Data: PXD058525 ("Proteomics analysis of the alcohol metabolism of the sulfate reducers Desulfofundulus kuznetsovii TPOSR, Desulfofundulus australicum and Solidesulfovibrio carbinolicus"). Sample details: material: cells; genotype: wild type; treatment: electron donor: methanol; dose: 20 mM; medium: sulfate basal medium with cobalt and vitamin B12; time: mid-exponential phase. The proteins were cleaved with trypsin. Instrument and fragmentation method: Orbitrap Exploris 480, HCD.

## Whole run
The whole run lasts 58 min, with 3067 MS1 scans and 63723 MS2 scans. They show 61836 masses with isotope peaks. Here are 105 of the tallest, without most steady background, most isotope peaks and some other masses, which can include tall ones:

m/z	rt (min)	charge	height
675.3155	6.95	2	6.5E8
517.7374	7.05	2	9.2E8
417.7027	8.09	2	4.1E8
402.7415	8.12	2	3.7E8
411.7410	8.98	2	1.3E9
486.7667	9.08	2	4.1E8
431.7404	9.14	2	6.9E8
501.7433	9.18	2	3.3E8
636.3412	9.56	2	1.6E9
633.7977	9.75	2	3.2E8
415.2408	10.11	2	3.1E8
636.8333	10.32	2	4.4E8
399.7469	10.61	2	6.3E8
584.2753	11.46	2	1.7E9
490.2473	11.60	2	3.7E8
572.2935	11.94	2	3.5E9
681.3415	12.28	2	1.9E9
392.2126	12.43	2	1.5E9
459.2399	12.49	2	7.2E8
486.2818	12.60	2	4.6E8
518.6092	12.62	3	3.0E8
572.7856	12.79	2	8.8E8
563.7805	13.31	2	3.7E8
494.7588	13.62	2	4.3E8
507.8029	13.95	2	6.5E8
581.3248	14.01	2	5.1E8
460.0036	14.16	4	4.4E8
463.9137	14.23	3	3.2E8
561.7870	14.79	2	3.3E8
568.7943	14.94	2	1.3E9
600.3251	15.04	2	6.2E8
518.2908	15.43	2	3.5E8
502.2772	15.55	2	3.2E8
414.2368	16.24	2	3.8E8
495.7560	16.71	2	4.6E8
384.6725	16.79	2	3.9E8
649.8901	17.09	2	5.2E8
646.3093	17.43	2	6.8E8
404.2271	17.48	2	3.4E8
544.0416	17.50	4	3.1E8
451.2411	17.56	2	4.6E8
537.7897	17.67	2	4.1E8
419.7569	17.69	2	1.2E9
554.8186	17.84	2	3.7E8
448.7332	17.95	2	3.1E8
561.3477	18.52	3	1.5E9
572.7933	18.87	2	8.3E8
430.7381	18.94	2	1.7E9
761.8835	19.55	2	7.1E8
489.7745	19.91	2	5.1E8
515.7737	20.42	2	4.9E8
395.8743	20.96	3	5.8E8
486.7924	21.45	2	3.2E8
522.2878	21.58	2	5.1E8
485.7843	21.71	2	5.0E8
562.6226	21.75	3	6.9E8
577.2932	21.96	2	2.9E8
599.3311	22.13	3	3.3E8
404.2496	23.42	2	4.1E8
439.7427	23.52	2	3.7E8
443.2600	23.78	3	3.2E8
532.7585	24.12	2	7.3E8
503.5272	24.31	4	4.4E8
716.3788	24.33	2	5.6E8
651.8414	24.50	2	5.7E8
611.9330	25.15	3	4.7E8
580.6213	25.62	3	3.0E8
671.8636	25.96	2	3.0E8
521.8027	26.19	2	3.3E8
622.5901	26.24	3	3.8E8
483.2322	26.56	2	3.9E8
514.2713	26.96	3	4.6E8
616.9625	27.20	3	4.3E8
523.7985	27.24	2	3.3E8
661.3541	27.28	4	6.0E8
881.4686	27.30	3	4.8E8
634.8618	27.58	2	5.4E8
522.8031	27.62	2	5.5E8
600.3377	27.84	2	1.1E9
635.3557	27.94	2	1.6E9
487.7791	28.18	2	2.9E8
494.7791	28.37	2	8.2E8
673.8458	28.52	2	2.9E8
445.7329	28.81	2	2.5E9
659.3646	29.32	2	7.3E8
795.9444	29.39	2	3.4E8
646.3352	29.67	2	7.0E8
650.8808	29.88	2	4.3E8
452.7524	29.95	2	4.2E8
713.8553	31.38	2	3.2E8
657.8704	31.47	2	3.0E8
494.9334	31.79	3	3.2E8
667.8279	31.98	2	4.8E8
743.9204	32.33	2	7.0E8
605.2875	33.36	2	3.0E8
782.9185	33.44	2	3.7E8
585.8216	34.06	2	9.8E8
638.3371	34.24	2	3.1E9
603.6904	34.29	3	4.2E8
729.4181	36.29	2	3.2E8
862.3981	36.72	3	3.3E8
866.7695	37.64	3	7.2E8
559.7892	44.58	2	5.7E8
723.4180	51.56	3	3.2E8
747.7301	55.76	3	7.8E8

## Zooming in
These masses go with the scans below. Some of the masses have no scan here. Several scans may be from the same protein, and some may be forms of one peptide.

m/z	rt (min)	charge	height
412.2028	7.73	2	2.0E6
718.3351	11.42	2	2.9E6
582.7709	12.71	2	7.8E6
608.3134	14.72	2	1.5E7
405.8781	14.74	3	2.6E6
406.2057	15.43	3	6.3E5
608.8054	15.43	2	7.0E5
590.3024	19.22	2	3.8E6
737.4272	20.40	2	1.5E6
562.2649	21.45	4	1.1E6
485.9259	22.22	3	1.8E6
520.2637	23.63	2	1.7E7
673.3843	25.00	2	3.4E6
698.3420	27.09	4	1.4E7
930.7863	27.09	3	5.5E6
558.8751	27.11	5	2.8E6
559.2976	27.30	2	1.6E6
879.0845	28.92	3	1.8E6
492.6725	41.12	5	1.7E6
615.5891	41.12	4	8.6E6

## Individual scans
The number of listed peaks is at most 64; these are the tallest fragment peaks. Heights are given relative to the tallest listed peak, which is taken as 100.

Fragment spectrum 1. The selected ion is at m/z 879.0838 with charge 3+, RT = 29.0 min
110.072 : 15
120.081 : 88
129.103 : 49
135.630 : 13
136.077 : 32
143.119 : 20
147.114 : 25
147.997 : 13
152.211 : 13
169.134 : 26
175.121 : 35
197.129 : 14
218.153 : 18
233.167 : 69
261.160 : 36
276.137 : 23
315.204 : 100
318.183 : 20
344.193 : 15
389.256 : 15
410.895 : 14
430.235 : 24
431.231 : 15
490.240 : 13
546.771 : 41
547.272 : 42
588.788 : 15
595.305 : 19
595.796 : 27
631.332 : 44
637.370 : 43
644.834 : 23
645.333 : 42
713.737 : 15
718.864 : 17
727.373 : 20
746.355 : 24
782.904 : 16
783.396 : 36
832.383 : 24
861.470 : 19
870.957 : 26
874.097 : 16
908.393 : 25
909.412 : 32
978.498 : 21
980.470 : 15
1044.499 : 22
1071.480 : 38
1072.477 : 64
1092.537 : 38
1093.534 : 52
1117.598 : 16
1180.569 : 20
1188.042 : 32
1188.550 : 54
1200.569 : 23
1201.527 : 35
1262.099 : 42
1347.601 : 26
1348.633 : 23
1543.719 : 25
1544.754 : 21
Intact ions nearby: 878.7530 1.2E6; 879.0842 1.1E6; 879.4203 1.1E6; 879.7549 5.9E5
Assignments:
y1	147.114
y2	218.153
y3	315.204
y4	430.235
y8	908.393
y9	1071.480
y11	1347.601
y13	1543.719
y21^2	1188.042
b2	261.160
b3	318.183
b10	1092.537
b10^2	546.771
b11^2	595.305
b12^2	644.834
b14^2	782.904
y1-18	129.103
b21-18^2	1200.569
a2	233.167
imm(H)	110.072
imm(F)	120.081
imm(Y)	136.077
b10^2 M+1	547.272
y21^2 M+1	1188.550
Top hit: IFGVQSHHADPVFQ[+0.9840]YYDEADPAK
Match probability: 75%
Source protein: Threonine synthase (thrC, A0A4P6I2E1, Solidesulfovibrio carbinolicus), if the peptide is right

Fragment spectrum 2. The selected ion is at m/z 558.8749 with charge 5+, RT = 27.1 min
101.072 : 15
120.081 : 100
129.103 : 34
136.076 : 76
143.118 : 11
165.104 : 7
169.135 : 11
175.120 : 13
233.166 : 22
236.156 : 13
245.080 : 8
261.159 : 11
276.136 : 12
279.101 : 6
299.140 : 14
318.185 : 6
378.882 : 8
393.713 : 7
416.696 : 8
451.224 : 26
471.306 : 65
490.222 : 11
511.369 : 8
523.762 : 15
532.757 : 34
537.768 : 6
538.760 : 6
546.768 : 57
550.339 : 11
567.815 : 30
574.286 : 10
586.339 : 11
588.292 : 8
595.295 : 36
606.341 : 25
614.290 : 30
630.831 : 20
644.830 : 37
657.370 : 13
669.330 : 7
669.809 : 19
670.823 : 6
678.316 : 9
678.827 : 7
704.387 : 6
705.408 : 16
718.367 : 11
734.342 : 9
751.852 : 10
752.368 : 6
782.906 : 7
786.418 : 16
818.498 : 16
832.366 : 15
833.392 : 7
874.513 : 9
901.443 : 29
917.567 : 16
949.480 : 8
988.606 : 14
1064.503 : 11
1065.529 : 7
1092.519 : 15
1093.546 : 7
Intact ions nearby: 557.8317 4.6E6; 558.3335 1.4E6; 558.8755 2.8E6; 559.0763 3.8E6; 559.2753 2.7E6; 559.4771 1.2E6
Assignments:
y1	175.120
y4	471.306
y4^2	236.156
y5	586.339
y6	657.370
y7	786.418
y7^2	393.713
y8	901.443
y8^2	451.224
y9	1064.503
y9^2	532.757
y10^2	614.290
y11^2	678.316
y12^2	751.852
b2	261.159
b3	318.185
b10	1092.519
b10^2	546.768
b11^2	595.295
b12^2	644.830
b13^2	718.367
y9-18^2	523.762
y11-17^2	669.809
b7-17	752.368
b10-18^2	537.768
a2	233.166
int(DE)	245.080
int(FQ)	276.136
int(YD)	279.101
int(QSHH)	490.222
imm(Q)	101.072
imm(F)	120.081
imm(Y)	136.076
Top hit: IFGVQSHHADPVFQYYDEADPAKR
Match probability: 99%
Source protein: Threonine synthase (thrC, A0A4P6I2E1, Solidesulfovibrio carbinolicus)

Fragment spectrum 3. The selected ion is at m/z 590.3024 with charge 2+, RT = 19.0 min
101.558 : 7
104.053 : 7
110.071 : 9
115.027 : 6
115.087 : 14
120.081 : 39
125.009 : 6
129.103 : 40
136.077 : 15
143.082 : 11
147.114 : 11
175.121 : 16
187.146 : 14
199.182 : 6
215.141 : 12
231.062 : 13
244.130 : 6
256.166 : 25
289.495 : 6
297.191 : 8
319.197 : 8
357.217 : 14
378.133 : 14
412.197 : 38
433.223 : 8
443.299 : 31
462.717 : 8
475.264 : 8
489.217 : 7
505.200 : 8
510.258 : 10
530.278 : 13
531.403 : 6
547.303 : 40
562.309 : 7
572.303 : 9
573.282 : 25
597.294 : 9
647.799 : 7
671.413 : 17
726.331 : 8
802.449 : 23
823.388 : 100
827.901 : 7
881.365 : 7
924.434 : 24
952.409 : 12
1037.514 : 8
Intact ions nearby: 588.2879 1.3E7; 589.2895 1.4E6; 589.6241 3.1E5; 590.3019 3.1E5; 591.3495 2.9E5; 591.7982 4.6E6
Assignments:
y1	147.114
y3	319.197
y5	597.294
y6	726.331
y7	823.388
y7^2	412.197
y8	924.434
y8^2	462.717
y9	1037.514
b2	143.082
b3	256.166
b4	357.217
y1-18	129.103
y9-18^2	510.258
a2	115.087
int(LT-28)	187.146
int(LT)	215.141
imm(Y)	136.077
Top hit: AALTPEDYTAK
Match probability: 99%
Source protein: Threonine synthase (thrC, A0A4P6I2E1, Solidesulfovibrio carbinolicus)

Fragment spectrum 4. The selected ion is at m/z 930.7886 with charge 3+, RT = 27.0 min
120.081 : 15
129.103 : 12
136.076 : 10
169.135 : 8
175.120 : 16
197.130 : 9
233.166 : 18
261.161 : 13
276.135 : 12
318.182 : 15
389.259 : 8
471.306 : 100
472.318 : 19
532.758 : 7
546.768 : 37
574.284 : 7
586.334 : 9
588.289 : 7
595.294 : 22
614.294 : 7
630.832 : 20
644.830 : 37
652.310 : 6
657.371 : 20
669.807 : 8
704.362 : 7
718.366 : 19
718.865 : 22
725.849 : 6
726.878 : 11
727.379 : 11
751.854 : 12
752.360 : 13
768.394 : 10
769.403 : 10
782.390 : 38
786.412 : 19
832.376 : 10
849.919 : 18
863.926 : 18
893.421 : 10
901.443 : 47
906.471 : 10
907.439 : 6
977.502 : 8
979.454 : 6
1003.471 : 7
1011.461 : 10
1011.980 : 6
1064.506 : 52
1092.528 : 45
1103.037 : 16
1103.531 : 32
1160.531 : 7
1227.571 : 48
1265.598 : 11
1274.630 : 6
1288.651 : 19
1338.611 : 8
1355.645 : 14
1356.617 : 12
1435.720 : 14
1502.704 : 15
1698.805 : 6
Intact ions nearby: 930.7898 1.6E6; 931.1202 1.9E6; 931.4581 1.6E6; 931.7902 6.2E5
The same neutral mass as scan 2, in a different charge state and at about the same time. The peaks in common include scan 2's y5, y6, y7, y8, y9, y9^2, y10^2 and y12^2.
Assignments:
y1	175.120
y4	471.306
y5	586.334
y6	657.371
y7	786.412
y8	901.443
y9	1064.506
y9^2	532.758
y10	1227.571
y10^2	614.294
y12	1502.704
y12^2	751.854
y14^2	849.919
y22^2	1265.598
b2	261.161
b3	318.182
b7	769.403
b8	906.471
b9	977.502
b10	1092.528
b10^2	546.768
b11^2	595.294
b12	1288.651
b12^2	644.830
b13	1435.720
b13^2	718.366
b14^2	782.390
b15^2	863.926
b20^2	1160.531
y11-17	1338.611
y11-17^2	669.807
a2	233.166
int(PV-28)	169.135
int(PV)	197.130
int(FQ)	276.135
imm(F)	120.081
imm(Y)	136.076
b13^2 M+1	718.865
y12^2 M+1	752.360
Top hit: IFGVQSHHADPVFQYYDEADPAKR
Match probability: 99%
Source protein: Threonine synthase (thrC, A0A4P6I2E1, Solidesulfovibrio carbinolicus)

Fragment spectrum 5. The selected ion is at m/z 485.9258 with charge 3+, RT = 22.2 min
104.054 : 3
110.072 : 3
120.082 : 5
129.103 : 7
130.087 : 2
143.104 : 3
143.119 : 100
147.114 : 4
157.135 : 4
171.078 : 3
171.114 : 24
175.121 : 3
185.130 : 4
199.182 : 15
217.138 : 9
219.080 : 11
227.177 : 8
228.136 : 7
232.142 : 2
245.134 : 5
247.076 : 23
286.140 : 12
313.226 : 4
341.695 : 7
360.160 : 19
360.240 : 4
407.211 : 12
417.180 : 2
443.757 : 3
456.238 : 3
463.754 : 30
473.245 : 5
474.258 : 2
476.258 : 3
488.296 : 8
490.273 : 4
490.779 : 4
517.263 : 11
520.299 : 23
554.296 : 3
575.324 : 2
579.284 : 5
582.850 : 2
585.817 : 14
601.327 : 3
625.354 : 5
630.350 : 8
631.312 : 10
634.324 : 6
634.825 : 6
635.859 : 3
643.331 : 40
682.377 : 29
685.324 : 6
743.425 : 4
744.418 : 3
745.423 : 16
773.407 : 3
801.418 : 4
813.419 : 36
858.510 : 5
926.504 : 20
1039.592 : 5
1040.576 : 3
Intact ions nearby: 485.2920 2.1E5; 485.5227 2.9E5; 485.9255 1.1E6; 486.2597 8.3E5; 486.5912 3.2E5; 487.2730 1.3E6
Assignments:
y1	147.114
y3	360.240
y4	488.296
y5	625.354
y6	682.377
y6^2	341.695
y7	813.419
y7^2	407.211
y8	926.504
y8^2	463.754
y9	1039.592
y9^2	520.299
y10^2	585.817
y11^2	643.331
b2	171.114
b3	286.140
b4	417.180
y1-18	129.103
y1-17	130.087
y11-18^2	634.324
y11-17^2	634.825
a2	143.119
int(II-28)	199.182
int(MI-28)	217.138
int(DM-28)	219.080
int(II)	227.177
int(MI)	245.134
int(DM)	247.076
int(IDM)	360.160
int(IDMI)	473.245
imm(M)	104.054
imm(H)	110.072
Top hit: GIDMIIMGHQGRK
Match probability: 99%
Source protein: Universal stress protein (C3Y92_02010, A0A4P6HG37, Solidesulfovibrio carbinolicus)

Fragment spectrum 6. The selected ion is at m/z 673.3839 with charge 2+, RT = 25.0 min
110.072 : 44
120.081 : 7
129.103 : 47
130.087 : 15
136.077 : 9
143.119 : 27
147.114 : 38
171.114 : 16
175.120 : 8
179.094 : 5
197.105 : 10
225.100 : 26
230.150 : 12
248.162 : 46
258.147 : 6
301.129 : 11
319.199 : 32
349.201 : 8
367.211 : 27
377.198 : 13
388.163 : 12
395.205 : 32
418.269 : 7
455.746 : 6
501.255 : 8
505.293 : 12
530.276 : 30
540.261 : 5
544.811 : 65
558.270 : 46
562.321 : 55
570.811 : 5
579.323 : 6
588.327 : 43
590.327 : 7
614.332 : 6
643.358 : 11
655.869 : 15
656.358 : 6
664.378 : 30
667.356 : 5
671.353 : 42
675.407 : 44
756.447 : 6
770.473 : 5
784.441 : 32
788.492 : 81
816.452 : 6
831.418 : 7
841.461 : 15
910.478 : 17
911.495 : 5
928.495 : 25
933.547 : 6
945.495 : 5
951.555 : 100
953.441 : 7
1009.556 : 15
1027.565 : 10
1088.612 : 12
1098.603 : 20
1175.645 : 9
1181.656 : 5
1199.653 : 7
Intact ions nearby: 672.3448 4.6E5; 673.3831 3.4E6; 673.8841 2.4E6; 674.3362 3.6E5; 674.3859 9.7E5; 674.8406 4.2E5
Assignments:
y1	147.114
y2	248.162
y3	319.199
y4	418.269
y6	562.321
y7	675.407
y8	788.492
y9	951.555
y10	1088.612
y10^2	544.811
y11	1175.645
y11^2	588.327
b2	171.114
b3	258.147
b4	395.205
b5	558.270
b6	671.353
b7	784.441
b8	841.461
b9	928.495
b10	1027.565
b11	1098.603
b12	1199.653
y1-18	129.103
y1-17	130.087
y8-18	770.473
y9-18	933.547
y11-18^2	579.323
b4-18	377.198
b5-18	540.261
b9-18	910.478
b9-18^2	455.746
b10-18	1009.556
a2	143.119
a3	230.150
a4	367.211
a5	530.276
a6	643.358
a7	756.447
prec-18^2	664.378
int(SH-28)	197.105
int(SH)	225.100
int(HY)	301.129
int(SHY)	388.163
imm(H)	110.072
imm(Y)	136.077
Top hit: GLSHYLIGSVATK
Match probability: 99%
Source protein: Universal stress protein (C3Y92_02010, A0A4P6HG37, Solidesulfovibrio carbinolicus)

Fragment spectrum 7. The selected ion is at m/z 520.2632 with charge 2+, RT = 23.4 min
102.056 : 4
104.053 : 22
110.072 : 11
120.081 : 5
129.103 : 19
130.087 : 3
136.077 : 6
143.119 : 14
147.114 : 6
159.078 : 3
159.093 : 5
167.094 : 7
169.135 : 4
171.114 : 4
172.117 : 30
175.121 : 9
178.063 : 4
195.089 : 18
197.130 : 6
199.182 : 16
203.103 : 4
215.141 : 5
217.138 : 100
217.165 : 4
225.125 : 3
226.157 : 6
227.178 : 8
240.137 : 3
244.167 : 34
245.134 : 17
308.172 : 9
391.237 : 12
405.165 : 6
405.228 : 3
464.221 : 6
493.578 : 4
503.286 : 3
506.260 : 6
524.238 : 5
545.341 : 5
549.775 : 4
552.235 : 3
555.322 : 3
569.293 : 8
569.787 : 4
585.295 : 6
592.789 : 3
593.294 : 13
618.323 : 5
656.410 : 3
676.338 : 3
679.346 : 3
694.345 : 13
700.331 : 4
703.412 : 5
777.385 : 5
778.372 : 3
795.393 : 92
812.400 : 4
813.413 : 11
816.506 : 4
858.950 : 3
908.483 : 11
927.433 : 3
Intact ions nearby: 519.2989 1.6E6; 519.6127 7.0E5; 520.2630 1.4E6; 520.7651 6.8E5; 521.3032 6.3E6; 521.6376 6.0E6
Assignments:
y1	147.114
y2	244.167
y3	391.237
y4	506.260
y5	593.294
y6	694.345
y7	795.393
y8	908.483
b2	245.134
y1-18	129.103
y1-17	130.087
y2-18	226.157
y6-18	676.338
y7-18	777.385
y7-17	778.372
a2	217.138
int(IT-18)	197.130
int(TT)	203.103
int(IT)	215.141
int(TTSD)	405.165
imm(M)	104.053
imm(F)	120.081
Top hit: MITTSDFPK
Match probability: 99%
Source protein: Threonine synthase (thrC, A0A4P6I2E1, Solidesulfovibrio carbinolicus)

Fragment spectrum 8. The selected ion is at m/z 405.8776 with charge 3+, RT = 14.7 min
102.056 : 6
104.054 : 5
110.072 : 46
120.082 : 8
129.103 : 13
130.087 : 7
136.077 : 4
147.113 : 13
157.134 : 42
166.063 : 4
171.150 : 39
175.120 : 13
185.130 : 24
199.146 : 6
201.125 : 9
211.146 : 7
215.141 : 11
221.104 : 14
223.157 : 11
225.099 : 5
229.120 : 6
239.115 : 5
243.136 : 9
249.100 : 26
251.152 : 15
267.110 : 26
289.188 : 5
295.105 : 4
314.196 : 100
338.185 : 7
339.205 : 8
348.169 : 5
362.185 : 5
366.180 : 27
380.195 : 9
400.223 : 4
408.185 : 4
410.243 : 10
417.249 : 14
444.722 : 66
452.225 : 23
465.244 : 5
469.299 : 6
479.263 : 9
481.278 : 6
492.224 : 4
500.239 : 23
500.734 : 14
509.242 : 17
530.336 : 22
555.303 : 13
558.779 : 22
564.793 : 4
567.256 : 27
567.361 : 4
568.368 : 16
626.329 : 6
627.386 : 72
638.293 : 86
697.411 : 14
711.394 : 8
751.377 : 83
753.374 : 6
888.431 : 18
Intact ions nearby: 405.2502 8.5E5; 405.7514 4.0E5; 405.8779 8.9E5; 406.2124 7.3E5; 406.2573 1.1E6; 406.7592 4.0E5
Assignments:
y1	175.120
y2	338.185
y3	452.225
y4	567.256
y5	638.293
y6	751.377
y7	888.431
y7^2	444.722
y8^2	509.242
y9^2	558.779
b2	199.146
b4	465.244
y8-18^2	500.239
y8-17^2	500.734
a2	171.150
int(LA-28)	157.134
int(LA)	185.130
int(VE-28)	201.125
int(HL-28)	223.157
int(VE)	229.120
int(EH-28)	239.115
int(EH-18)	249.100
int(HL)	251.152
int(EH)	267.110
int(VEH-18)	348.169
int(EHL-18)	362.185
int(VEH)	366.180
int(EHL)	380.195
int(VEHL)	479.263
imm(E)	102.056
imm(H)	110.072
imm(Y)	136.077
Top hit: VVEHLADNYR
Match probability: 99%
Source protein: Threonine synthase (thrC, A0A4P6I2E1, Solidesulfovibrio carbinolicus)

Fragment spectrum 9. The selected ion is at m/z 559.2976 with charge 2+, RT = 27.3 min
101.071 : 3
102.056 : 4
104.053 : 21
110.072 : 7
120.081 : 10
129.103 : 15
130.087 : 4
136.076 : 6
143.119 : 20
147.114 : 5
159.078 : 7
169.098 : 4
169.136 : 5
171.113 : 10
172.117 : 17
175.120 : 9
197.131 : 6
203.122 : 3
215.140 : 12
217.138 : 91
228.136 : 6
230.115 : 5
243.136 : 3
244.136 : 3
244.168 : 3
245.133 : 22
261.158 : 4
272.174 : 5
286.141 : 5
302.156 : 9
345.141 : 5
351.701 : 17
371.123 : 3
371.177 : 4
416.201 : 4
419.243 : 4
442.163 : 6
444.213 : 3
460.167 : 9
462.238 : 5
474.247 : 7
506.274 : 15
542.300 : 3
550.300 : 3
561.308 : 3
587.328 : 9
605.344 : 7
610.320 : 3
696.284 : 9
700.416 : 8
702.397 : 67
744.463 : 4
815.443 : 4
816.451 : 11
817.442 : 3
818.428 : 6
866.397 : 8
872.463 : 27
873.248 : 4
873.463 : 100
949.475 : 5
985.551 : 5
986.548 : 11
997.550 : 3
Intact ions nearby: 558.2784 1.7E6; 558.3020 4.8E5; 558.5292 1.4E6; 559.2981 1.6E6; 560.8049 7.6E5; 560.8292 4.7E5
Assignments:
y1	175.120
y2	272.174
y3	419.243
y4	506.274
y5	605.344
y6	702.397
y6^2	351.701
y8	873.463
y9	986.548
b2	245.133
b3	302.156
b4	416.201
y5-18	587.328
a2	217.138
int(IG-28)	143.119
int(PV-28)	169.136
int(IG)	171.113
int(PV)	197.131
imm(M)	104.053
imm(F)	120.081
Top hit: MIGNPVSFPR
Match probability: 99%
Source protein: Threonine synthase (thrC, A0A4P6I2E1, Solidesulfovibrio carbinolicus)

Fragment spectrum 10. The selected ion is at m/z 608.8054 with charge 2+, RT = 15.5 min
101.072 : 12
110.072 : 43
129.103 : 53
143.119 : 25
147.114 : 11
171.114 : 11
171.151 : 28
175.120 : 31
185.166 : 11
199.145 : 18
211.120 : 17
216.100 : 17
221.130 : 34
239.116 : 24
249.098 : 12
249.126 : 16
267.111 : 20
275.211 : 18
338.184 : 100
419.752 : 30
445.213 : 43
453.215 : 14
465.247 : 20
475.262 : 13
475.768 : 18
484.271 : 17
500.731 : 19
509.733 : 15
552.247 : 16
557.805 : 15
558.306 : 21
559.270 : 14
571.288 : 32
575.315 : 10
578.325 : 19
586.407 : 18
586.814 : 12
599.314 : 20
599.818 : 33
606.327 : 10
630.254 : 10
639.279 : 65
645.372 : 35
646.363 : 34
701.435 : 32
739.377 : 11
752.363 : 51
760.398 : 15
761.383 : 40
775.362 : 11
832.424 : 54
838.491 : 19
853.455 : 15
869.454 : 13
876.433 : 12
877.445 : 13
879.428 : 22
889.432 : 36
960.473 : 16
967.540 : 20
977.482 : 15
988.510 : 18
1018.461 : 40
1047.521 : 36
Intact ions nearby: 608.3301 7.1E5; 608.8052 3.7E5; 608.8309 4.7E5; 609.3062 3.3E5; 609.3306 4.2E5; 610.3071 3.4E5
Against scan 8, this peptide measures about 0.99 Da heavier. The peaks in common include scan 8's b2, b4, y1 and y2. Moved by the same mass, divided by the ion's charge: that scan's y3 to 453.215, y5 to 639.279, y6 to 752.363, y7 to 889.432, y7^2 to 445.213.
Assignments:
y1	175.120
y2	338.184
y3	453.215
y5	639.279
y6	752.363
y7	889.432
y7^2	445.213
y8	1018.461
y8^2	509.733
y9^2	559.270
b2	199.145
b4	465.247
b5	578.325
b8	879.428
y8-18^2	500.731
a2	171.151
imm(H)	110.072
Top hit: VVEHLADN[+0.9840]YR
Match probability: 99%
Source protein: Threonine synthase (thrC, A0A4P6I2E1, Solidesulfovibrio carbinolicus)

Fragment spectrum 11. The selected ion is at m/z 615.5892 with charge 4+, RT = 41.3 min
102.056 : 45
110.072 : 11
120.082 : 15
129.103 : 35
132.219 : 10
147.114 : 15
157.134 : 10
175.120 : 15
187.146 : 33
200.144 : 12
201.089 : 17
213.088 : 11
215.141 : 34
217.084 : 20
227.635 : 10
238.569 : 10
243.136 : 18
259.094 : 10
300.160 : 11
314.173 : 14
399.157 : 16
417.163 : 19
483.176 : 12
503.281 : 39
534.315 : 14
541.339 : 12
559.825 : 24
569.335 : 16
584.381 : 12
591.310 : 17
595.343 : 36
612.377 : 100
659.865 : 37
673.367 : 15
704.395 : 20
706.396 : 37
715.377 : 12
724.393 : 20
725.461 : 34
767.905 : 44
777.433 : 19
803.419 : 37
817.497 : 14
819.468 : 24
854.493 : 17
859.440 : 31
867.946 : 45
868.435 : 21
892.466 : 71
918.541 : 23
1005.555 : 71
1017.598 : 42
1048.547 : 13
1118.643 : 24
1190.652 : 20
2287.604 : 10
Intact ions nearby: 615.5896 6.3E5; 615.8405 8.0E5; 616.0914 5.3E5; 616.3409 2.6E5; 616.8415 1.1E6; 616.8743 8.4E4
Assignments:
y1	147.114
y4	534.315
y6	706.396
y7	777.433
y8	892.466
y9	1005.555
y9^2	503.281
y10	1118.643
y10^2	559.825
y11^2	595.343
y12^2	659.865
y13^2	724.393
y14^2	767.905
y15^2	803.419
y16^2	867.946
y19^3	673.367
b2	200.144
b6	612.377
b7	725.461
b8	854.493
y1-18	129.103
y13-18^2	715.377
y16-17^2	859.440
a6	584.381
int(EA)	201.089
int(EL-28)	215.141
int(SE)	217.084
int(EL)	243.136
int(EE)	259.094
int(ELG)	300.160
int(IEA)	314.173
int(EASE)	417.163
imm(E)	102.056
imm(H)	110.072
Top hit: AKELGLIEASEEAILDATAHHLK
Match probability: 99%
Source protein: Threonine synthase (thrC, A0A4P6I2E1, Solidesulfovibrio carbinolicus)

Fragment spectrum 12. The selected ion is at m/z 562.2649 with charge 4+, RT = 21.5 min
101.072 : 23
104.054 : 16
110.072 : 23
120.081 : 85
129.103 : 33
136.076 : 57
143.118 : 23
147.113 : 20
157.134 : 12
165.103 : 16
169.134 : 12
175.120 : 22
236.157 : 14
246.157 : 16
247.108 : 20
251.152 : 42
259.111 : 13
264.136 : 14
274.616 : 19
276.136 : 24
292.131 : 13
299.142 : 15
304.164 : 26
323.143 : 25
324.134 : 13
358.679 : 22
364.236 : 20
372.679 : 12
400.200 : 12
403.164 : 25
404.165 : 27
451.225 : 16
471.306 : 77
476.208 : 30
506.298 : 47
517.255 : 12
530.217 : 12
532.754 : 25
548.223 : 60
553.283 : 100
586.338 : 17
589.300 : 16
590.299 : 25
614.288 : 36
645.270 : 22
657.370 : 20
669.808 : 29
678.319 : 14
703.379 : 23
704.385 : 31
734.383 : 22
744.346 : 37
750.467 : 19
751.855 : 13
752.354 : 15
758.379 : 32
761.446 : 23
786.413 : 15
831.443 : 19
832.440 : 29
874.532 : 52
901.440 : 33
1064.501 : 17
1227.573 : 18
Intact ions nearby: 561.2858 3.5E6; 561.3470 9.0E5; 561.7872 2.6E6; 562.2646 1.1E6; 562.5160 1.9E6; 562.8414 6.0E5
Relative to scan 2, the neutral mass is about 544.31 Da lighter. The peaks in common include scan 2's y7, y8, y8^2, y9, y9^2, y10^2, y11^2 and y12^2. Shifted by that mass, divided by the ion's charge: scan 2's b10 to 548.223 (b5 here), b10^2 to 274.616 (b5^2 here), b11^2 to 323.143 (b6^2 here), b12^2 to 372.679 (b7^2 here).
Assignments:
y1	175.120
y4	471.306
y4^2	236.157
y5	586.338
y6	657.370
y7	786.413
y8	901.440
y8^2	451.225
y9	1064.501
y9^2	532.754
y10	1227.573
y10^2	614.288
y11^2	678.319
y12^2	751.855
b5	548.223
b5^2	274.616
b6	645.270
b6^2	323.143
b7	744.346
b7^2	372.679
y11-17^2	669.808
b5-18	530.217
int(QY-28)	264.136
int(FQ)	276.136
int(QY)	292.131
int(HAD)	324.134
imm(Q)	101.072
imm(H)	110.072
imm(F)	120.081
imm(Y)	136.076
y12^2 M+1	752.354
Top hit: SHHADPVFQYYDEADPAKR
Match probability: 99%
Source protein: Threonine synthase (thrC, A0A4P6I2E1, Solidesulfovibrio carbinolicus)

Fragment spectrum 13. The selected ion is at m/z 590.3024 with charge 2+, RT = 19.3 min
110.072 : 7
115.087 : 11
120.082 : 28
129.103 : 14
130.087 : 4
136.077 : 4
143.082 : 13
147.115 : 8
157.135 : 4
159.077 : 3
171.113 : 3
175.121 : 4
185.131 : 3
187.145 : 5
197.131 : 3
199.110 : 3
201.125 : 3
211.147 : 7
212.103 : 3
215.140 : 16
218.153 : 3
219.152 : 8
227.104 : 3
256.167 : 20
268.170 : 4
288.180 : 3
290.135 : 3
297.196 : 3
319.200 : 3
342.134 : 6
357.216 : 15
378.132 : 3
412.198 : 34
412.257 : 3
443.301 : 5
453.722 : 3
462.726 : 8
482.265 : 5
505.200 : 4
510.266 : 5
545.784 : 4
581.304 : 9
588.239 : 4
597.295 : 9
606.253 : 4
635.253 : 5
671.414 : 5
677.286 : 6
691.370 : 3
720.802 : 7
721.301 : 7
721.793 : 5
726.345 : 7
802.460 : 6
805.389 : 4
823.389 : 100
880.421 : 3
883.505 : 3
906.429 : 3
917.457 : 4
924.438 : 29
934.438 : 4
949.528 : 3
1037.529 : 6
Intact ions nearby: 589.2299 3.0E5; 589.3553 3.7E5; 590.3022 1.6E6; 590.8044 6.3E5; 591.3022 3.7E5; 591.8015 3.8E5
Same precursor as scan 3 and at about the same time. Recurring here: that scan's y3, y5, y6, y7, y7^2, y8, y8^2 and y9.
Assignments:
y1	147.115
y2	218.153
y3	319.200
y4	482.265
y5	597.295
y6	726.345
y7	823.389
y7^2	412.198
y8	924.438
y8^2	462.726
y9	1037.529
b2	143.082
b3	256.167
b4	357.216
y1-18	129.103
y1-17	130.087
y2-17	201.125
y7-18	805.389
y8-18	906.429
y8-18^2	453.722
y9-18^2	510.266
y10-18^2	545.784
a2	115.087
prec-18^2	581.304
int(AL-28)	157.135
int(TP-28)	171.113
int(AL)	185.131
int(LT-28)	187.145
int(LT-18)	197.131
int(TP)	199.110
int(LT)	215.140
int(PE)	227.104
int(PED)	342.134
int(PEDY)	505.200
int(PEDYTA)	677.286
imm(Y)	136.077
Top hit: AALTPEDYTAK
Match probability: 99%
Source protein: Threonine synthase (thrC, A0A4P6I2E1, Solidesulfovibrio carbinolicus)

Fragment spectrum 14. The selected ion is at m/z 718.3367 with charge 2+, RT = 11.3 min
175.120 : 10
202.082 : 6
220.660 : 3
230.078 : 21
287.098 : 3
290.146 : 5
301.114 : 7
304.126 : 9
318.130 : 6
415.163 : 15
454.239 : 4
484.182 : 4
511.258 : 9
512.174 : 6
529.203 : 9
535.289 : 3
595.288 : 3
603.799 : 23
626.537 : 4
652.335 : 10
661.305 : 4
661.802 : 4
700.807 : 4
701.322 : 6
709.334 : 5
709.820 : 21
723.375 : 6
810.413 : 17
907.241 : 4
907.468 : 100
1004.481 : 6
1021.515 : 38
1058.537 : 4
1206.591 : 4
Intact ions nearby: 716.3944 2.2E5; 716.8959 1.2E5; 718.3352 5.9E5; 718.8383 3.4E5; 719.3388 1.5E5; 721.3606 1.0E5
Assignments:
y1	175.120
y2	290.146
y5	652.335
y6	723.375
y7	810.413
y8	907.468
y8^2	454.239
y9	1021.515
y9^2	511.258
y11	1206.591
y11^2	603.799
y12^2	661.305
b2	230.078
b3	287.098
b4	415.163
b5	529.203
y9-17	1004.481
y11-17^2	595.288
b5-17	512.174
a2	202.082
prec-18^2	709.334
prec-17^2	709.820
int(DGQ)	301.114
y12^2 M+1	661.802
Top hit: NDGQNPSASFKDR
Match probability: 99%
Source protein: Threonine synthase (thrC, A0A4P6I2E1, Solidesulfovibrio carbinolicus)

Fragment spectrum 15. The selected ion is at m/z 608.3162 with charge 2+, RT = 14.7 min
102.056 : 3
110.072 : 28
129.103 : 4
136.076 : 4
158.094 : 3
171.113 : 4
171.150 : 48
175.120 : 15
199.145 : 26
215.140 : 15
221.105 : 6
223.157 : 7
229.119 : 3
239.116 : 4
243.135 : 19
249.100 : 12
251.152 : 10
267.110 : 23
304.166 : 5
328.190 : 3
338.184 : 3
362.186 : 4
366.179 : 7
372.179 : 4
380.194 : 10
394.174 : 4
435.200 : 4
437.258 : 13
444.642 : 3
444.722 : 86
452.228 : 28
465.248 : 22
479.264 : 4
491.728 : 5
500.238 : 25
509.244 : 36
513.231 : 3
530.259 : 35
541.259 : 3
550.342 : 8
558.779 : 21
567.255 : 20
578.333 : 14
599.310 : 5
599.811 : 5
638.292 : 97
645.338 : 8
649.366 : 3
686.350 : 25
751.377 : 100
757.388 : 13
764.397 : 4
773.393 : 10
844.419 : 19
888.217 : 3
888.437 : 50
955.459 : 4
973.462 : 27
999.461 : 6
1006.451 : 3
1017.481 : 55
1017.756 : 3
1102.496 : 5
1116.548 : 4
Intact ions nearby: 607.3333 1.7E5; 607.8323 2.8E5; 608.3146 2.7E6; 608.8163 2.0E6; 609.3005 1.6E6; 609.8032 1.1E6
Same neutral mass as scan 8, in a different charge state and at about the same time. Shared peaks include that scan's y3, y4, y5, y6, y7, y7^2, y8^2 and y9^2.
Assignments:
y1	175.120
y2	338.184
y3	452.228
y4	567.255
y5	638.292
y6	751.377
y7	888.437
y7^2	444.722
y8	1017.481
y8^2	509.244
y9	1116.548
y9^2	558.779
b2	199.145
b3	328.190
b4	465.248
b5	578.333
b6	649.366
b7	764.397
y1-17	158.094
y3-17	435.200
y8-18	999.461
y8-18^2	500.238
a2	171.150
a5	550.342
prec-18^2	599.310
int(HL-28)	223.157
int(VE)	229.119
int(EH-28)	239.116
int(EH-18)	249.100
int(HL)	251.152
int(EH)	267.110
int(EHL-18)	362.186
int(VEH)	366.179
int(EHL)	380.194
int(VEHL)	479.264
imm(E)	102.056
imm(H)	110.072
imm(Y)	136.076
prec-18^2 M+1	599.811
Top hit: VVEHLADNYR
Match probability: 99%
Source protein: Threonine synthase (thrC, A0A4P6I2E1, Solidesulfovibrio carbinolicus)
Likely interfering peptide: LEESAGVPEER, 2+, precursor 608.30. Ions: b2 243.135, y2 304.166, b3 372.179, y4 530.259, y6 686.350, y7 757.388, y8 844.419, y9 973.462

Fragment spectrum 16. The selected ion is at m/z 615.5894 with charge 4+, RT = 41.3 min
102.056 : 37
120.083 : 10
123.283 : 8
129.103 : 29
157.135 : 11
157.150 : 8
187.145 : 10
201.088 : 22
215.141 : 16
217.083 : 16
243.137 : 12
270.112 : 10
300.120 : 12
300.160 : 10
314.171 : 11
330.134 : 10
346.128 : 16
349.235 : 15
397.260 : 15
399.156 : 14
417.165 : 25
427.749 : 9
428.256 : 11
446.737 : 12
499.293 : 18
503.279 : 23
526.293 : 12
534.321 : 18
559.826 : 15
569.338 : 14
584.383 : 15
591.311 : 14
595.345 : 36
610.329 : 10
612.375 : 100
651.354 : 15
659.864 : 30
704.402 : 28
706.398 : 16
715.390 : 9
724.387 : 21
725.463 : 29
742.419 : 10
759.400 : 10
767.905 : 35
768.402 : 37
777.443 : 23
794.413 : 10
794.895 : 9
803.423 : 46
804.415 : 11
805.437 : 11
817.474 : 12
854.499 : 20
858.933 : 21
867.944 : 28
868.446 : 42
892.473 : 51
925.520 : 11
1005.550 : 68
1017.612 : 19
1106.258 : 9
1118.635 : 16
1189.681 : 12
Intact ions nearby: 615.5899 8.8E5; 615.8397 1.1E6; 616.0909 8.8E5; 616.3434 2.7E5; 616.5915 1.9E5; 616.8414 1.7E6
Same precursor as scan 11 and at about the same time. Shared peaks include scan 11's y10, y10^2, y11^2, y12^2, y13^2, y14^2, y15^2 and y16^2.
Assignments:
y3	397.260
y4	534.321
y6	706.398
y7	777.443
y8	892.473
y8^2	446.737
y9	1005.550
y9^2	503.279
y10	1118.635
y10^2	559.826
y11	1189.681
y11^2	595.345
y12^2	659.864
y13^2	724.387
y14^2	767.905
y15^2	803.423
y16^2	867.944
b5	499.293
b6	612.375
b7	725.463
b8	854.499
b8^2	427.749
y1-18	129.103
y12-17^2	651.354
y13-18^2	715.390
y14-17^2	759.400
y15-18^2	794.413
y15-17^2	794.895
y16-18^2	858.933
a6	584.383
int(EA)	201.088
int(EL-28)	215.141
int(SE)	217.083
int(EL)	243.137
int(ELG)	300.160
int(EEA)	330.134
int(SEE)	346.128
int(EASE)	417.165
int(KELG)	428.256
imm(E)	102.056
y14^2 M+1	768.402
y16^2 M+1	868.446
Top hit: AKELGLIEASEEAILDATAHHLK
Match probability: 98%
Source protein: Threonine synthase (thrC, A0A4P6I2E1, Solidesulfovibrio carbinolicus)

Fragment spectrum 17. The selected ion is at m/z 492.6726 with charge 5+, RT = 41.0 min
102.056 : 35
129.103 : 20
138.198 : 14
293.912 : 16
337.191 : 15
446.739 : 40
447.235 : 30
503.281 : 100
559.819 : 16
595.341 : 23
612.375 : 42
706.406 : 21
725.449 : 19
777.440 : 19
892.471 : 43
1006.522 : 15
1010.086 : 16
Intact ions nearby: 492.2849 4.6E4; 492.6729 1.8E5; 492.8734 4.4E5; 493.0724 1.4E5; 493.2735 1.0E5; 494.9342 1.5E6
The same neutral mass as scan 11, at another charge and at about the same time. Recurring here: scan 11's b6, b7, y6, y7, y8, y9^2, y10^2 and y11^2.
Assignments:
y6	706.406
y7	777.440
y8	892.471
y8^2	446.739
y9^2	503.281
y10^2	559.819
y11^2	595.341
b6	612.375
b7	725.449
y1-18	129.103
imm(E)	102.056
Top hit: AKELGLIEASEEAILDATAHHLK
Match probability: 90%
Source protein: Threonine synthase (thrC, A0A4P6I2E1, Solidesulfovibrio carbinolicus)

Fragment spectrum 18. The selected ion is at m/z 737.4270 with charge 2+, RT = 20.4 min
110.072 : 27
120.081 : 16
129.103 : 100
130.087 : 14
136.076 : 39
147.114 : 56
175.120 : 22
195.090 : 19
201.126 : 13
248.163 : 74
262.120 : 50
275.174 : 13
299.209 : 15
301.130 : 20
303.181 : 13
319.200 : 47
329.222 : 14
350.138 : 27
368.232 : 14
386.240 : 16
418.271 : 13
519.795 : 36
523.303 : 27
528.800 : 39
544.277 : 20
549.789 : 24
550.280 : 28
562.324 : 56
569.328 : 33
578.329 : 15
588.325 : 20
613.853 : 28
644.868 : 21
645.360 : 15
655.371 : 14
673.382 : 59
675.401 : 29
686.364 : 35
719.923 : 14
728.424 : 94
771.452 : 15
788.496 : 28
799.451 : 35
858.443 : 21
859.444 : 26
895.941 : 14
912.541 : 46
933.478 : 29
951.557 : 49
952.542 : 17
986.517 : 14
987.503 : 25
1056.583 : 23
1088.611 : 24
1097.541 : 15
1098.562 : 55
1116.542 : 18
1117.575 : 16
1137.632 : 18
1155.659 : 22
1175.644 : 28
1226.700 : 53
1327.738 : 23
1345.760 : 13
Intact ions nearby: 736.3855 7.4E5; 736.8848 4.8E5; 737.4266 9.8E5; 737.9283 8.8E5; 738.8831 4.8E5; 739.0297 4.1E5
Against scan 6, this peptide measures about 128.09 Da heavier. Shared peaks include scan 6's y4, y6, y7, y8, y9, y10, y11 and y11^2. Moved by the same mass: that scan's b3 to 386.240 (b4 here), b4 to 523.303 (b5 here), b5 to 686.364 (b6 here), b6 to 799.451 (b7 here), b7 to 912.541 (b8 here).
Assignments:
y1	147.114
y2	248.163
y3	319.200
y4	418.271
y6	562.324
y7	675.401
y8	788.496
y9	951.557
y10	1088.611
y11	1175.644
y11^2	588.325
y12^2	644.868
y13	1345.760
y13^2	673.382
b3	299.209
b4	386.240
b5	523.303
b6	686.364
b7	799.451
b8	912.541
b10	1056.583
b10^2	528.800
b11	1155.659
b11^2	578.329
b12	1226.700
b12^2	613.853
b13	1327.738
y1-18	129.103
y1-17	130.087
y8-17	771.452
b4-18	368.232
b9-17	952.542
b10-18^2	519.795
b11-18	1137.632
b11-18^2	569.328
b13-18^2	655.371
prec-18^2	728.424
int(LS)	201.126
int(HY)	301.130
imm(H)	110.072
imm(Y)	136.076
Top hit: KGLSHYLIGSVATK
Match probability: 99%
Source protein: Universal stress protein (C3Y92_02010, A0A4P6HG37, Solidesulfovibrio carbinolicus)

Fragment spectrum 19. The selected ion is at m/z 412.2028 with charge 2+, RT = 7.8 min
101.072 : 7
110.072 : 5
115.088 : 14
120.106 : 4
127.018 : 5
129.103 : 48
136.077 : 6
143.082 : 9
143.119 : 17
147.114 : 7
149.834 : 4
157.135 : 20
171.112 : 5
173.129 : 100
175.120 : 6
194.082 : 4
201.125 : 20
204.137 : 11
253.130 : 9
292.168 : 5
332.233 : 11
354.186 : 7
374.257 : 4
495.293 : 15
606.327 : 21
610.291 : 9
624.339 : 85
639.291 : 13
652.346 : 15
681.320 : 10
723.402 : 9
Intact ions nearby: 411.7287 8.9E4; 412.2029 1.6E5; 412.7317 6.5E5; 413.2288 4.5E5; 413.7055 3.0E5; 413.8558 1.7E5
Assignments:
y1	147.114
y2	204.137
y5	610.291
y6	681.320
b2	143.082
y1-18	129.103
a2	115.088
imm(Q)	101.072
imm(Y)	136.077
Top hit: AAAQDYGK
Match probability: 90%
Source protein: Universal stress protein (C3Y92_02010, A0A4P6HG37, Solidesulfovibrio carbinolicus)

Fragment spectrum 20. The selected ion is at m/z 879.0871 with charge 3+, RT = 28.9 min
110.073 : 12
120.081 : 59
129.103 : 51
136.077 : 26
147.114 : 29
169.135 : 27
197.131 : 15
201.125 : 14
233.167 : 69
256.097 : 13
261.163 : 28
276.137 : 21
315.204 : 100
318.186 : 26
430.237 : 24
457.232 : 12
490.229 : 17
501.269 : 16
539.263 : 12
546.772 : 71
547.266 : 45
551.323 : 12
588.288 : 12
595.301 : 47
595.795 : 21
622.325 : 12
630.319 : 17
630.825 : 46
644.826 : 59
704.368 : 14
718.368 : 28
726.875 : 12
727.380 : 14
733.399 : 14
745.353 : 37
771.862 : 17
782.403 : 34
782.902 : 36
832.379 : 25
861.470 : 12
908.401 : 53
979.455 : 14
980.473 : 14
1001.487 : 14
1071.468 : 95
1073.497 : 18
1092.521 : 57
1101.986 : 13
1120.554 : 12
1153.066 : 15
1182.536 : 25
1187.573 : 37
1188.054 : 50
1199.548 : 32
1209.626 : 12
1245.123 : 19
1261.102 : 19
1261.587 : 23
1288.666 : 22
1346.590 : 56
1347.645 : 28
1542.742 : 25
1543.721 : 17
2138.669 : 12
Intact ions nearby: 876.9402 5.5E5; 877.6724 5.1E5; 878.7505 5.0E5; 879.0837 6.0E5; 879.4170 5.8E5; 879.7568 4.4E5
Assignments:
y1	147.114
y3	315.204
y4	430.237
y5	501.269
y6	630.319
y7	745.353
y8	908.401
y9	1071.468
y10	1199.548
y11	1346.590
y13	1542.742
y13^2	771.862
y21^2	1187.573
y22^2	1261.102
b2	261.163
b3	318.186
b10	1092.521
b10^2	546.772
b11^2	595.301
b12	1288.666
b12^2	644.826
b13^2	718.368
b14^2	782.403
y1-18	129.103
y2-17	201.125
a2	233.167
int(PV-28)	169.135
int(PV)	197.131
int(FQ)	276.137
imm(H)	110.073
imm(F)	120.081
imm(Y)	136.077
b14^2 M+1	782.902
Top hit: IFGVQSHHADPVFQYYDEADPAK isolated at M+1
Match probability: 99%
Source protein: Threonine synthase (thrC, A0A4P6I2E1, Solidesulfovibrio carbinolicus)

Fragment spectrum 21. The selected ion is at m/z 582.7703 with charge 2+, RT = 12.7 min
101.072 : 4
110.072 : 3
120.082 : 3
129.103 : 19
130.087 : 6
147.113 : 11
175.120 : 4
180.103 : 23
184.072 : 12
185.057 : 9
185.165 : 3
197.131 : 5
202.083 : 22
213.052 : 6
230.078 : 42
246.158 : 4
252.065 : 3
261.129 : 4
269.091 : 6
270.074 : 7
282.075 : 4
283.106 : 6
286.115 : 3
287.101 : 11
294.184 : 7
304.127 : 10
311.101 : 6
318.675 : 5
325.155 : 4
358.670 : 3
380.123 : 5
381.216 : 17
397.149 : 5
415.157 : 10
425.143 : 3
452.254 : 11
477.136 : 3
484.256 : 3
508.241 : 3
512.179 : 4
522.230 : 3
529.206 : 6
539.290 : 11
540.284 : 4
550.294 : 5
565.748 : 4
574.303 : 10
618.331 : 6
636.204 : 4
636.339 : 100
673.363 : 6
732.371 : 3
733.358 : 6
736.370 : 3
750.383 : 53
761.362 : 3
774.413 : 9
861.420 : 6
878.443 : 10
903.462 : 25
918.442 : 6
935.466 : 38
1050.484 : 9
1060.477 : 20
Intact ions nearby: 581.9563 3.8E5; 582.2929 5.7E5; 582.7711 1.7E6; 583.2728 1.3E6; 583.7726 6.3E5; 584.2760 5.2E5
Relative to scan 14, this peptide measures about 271.13 Da lighter. The peaks in common include scan 14's b2, b3, b4 and b5. Moved by the same mass, divided by the ion's charge: scan 14's y7 to 539.290 (y5 here), y8 to 636.339 (y6 here), y8^2 to 318.675 (y6^2 here), y9 to 750.383 (y7 here), y11 to 935.466 (y9 here).
Assignments:
y1	147.113
y2	294.184
y3	381.216
y4	452.254
y5	539.290
y6	636.339
y6^2	318.675
y7	750.383
y8	878.443
y9	935.466
y10	1050.484
b2	230.078
b3	287.101
b4	415.157
b5	529.206
y1-18	129.103
y1-17	130.087
y6-18	618.331
y7-18	732.371
y7-17	733.358
y8-17	861.420
y9-17	918.442
b2-17	213.052
b3-18	269.091
b3-17	270.074
b4-18	397.149
b5-17	512.179
a2	202.083
imm(Q)	101.072
imm(F)	120.082
Top hit: NDGQNPSASFK
Match probability: 99%
Source protein: Threonine synthase (thrC, A0A4P6I2E1, Solidesulfovibrio carbinolicus)

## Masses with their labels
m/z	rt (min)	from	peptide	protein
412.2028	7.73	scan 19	AAAQDYGK	Universal stress protein (A0A4P6HG37)
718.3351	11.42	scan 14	NDGQNPSASFKDR	thrC
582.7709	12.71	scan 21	NDGQNPSASFK	thrC
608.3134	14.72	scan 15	VVEHLADNYR	thrC
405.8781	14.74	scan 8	VVEHLADNYR	thrC
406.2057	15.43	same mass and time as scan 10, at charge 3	VVEHLADN[+0.9840]YR	thrC
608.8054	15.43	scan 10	VVEHLADN[+0.9840]YR	thrC
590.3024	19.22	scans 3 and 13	AALTPEDYTAK	thrC
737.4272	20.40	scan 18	KGLSHYLIGSVATK	Universal stress protein (A0A4P6HG37)
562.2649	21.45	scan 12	SHHADPVFQYYDEADPAKR	thrC
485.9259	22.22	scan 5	GIDMIIMGHQGRK	Universal stress protein (A0A4P6HG37)
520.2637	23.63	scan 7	MITTSDFPK	thrC
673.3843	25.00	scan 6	GLSHYLIGSVATK	Universal stress protein (A0A4P6HG37)
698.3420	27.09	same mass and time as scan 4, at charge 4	IFGVQSHHADPVFQYYDEADPAKR	thrC
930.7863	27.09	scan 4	IFGVQSHHADPVFQYYDEADPAKR	thrC
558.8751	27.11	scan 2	IFGVQSHHADPVFQYYDEADPAKR	thrC
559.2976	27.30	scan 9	MIGNPVSFPR	thrC
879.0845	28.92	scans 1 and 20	IFGVQSHHADPVFQYYDEADPAK isolated at M+1	thrC
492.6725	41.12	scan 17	AKELGLIEASEEAILDATAHHLK	thrC
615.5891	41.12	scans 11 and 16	AKELGLIEASEEAILDATAHHLK	thrC

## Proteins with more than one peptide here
- Scans 2, 3, 4, 7, 8, 9, 10, 11, 12, 13, 14, 15, 16, 17, 20 and 21: 10 peptides of Threonine synthase (thrC, A0A4P6I2E1, Solidesulfovibrio carbinolicus). These scans cover residues 1-9, 122-134, 219-228, 295-318, 334-343, 398-420 and 459-469 of its 483 residues. Scan 1 may belong here too.
- Scans 5, 6, 18 and 19: 4 peptides of Universal stress protein (C3Y92_02010, A0A4P6HG37, Solidesulfovibrio carbinolicus). These scans cover residues 62-69 and 100-125 of its 138 residues.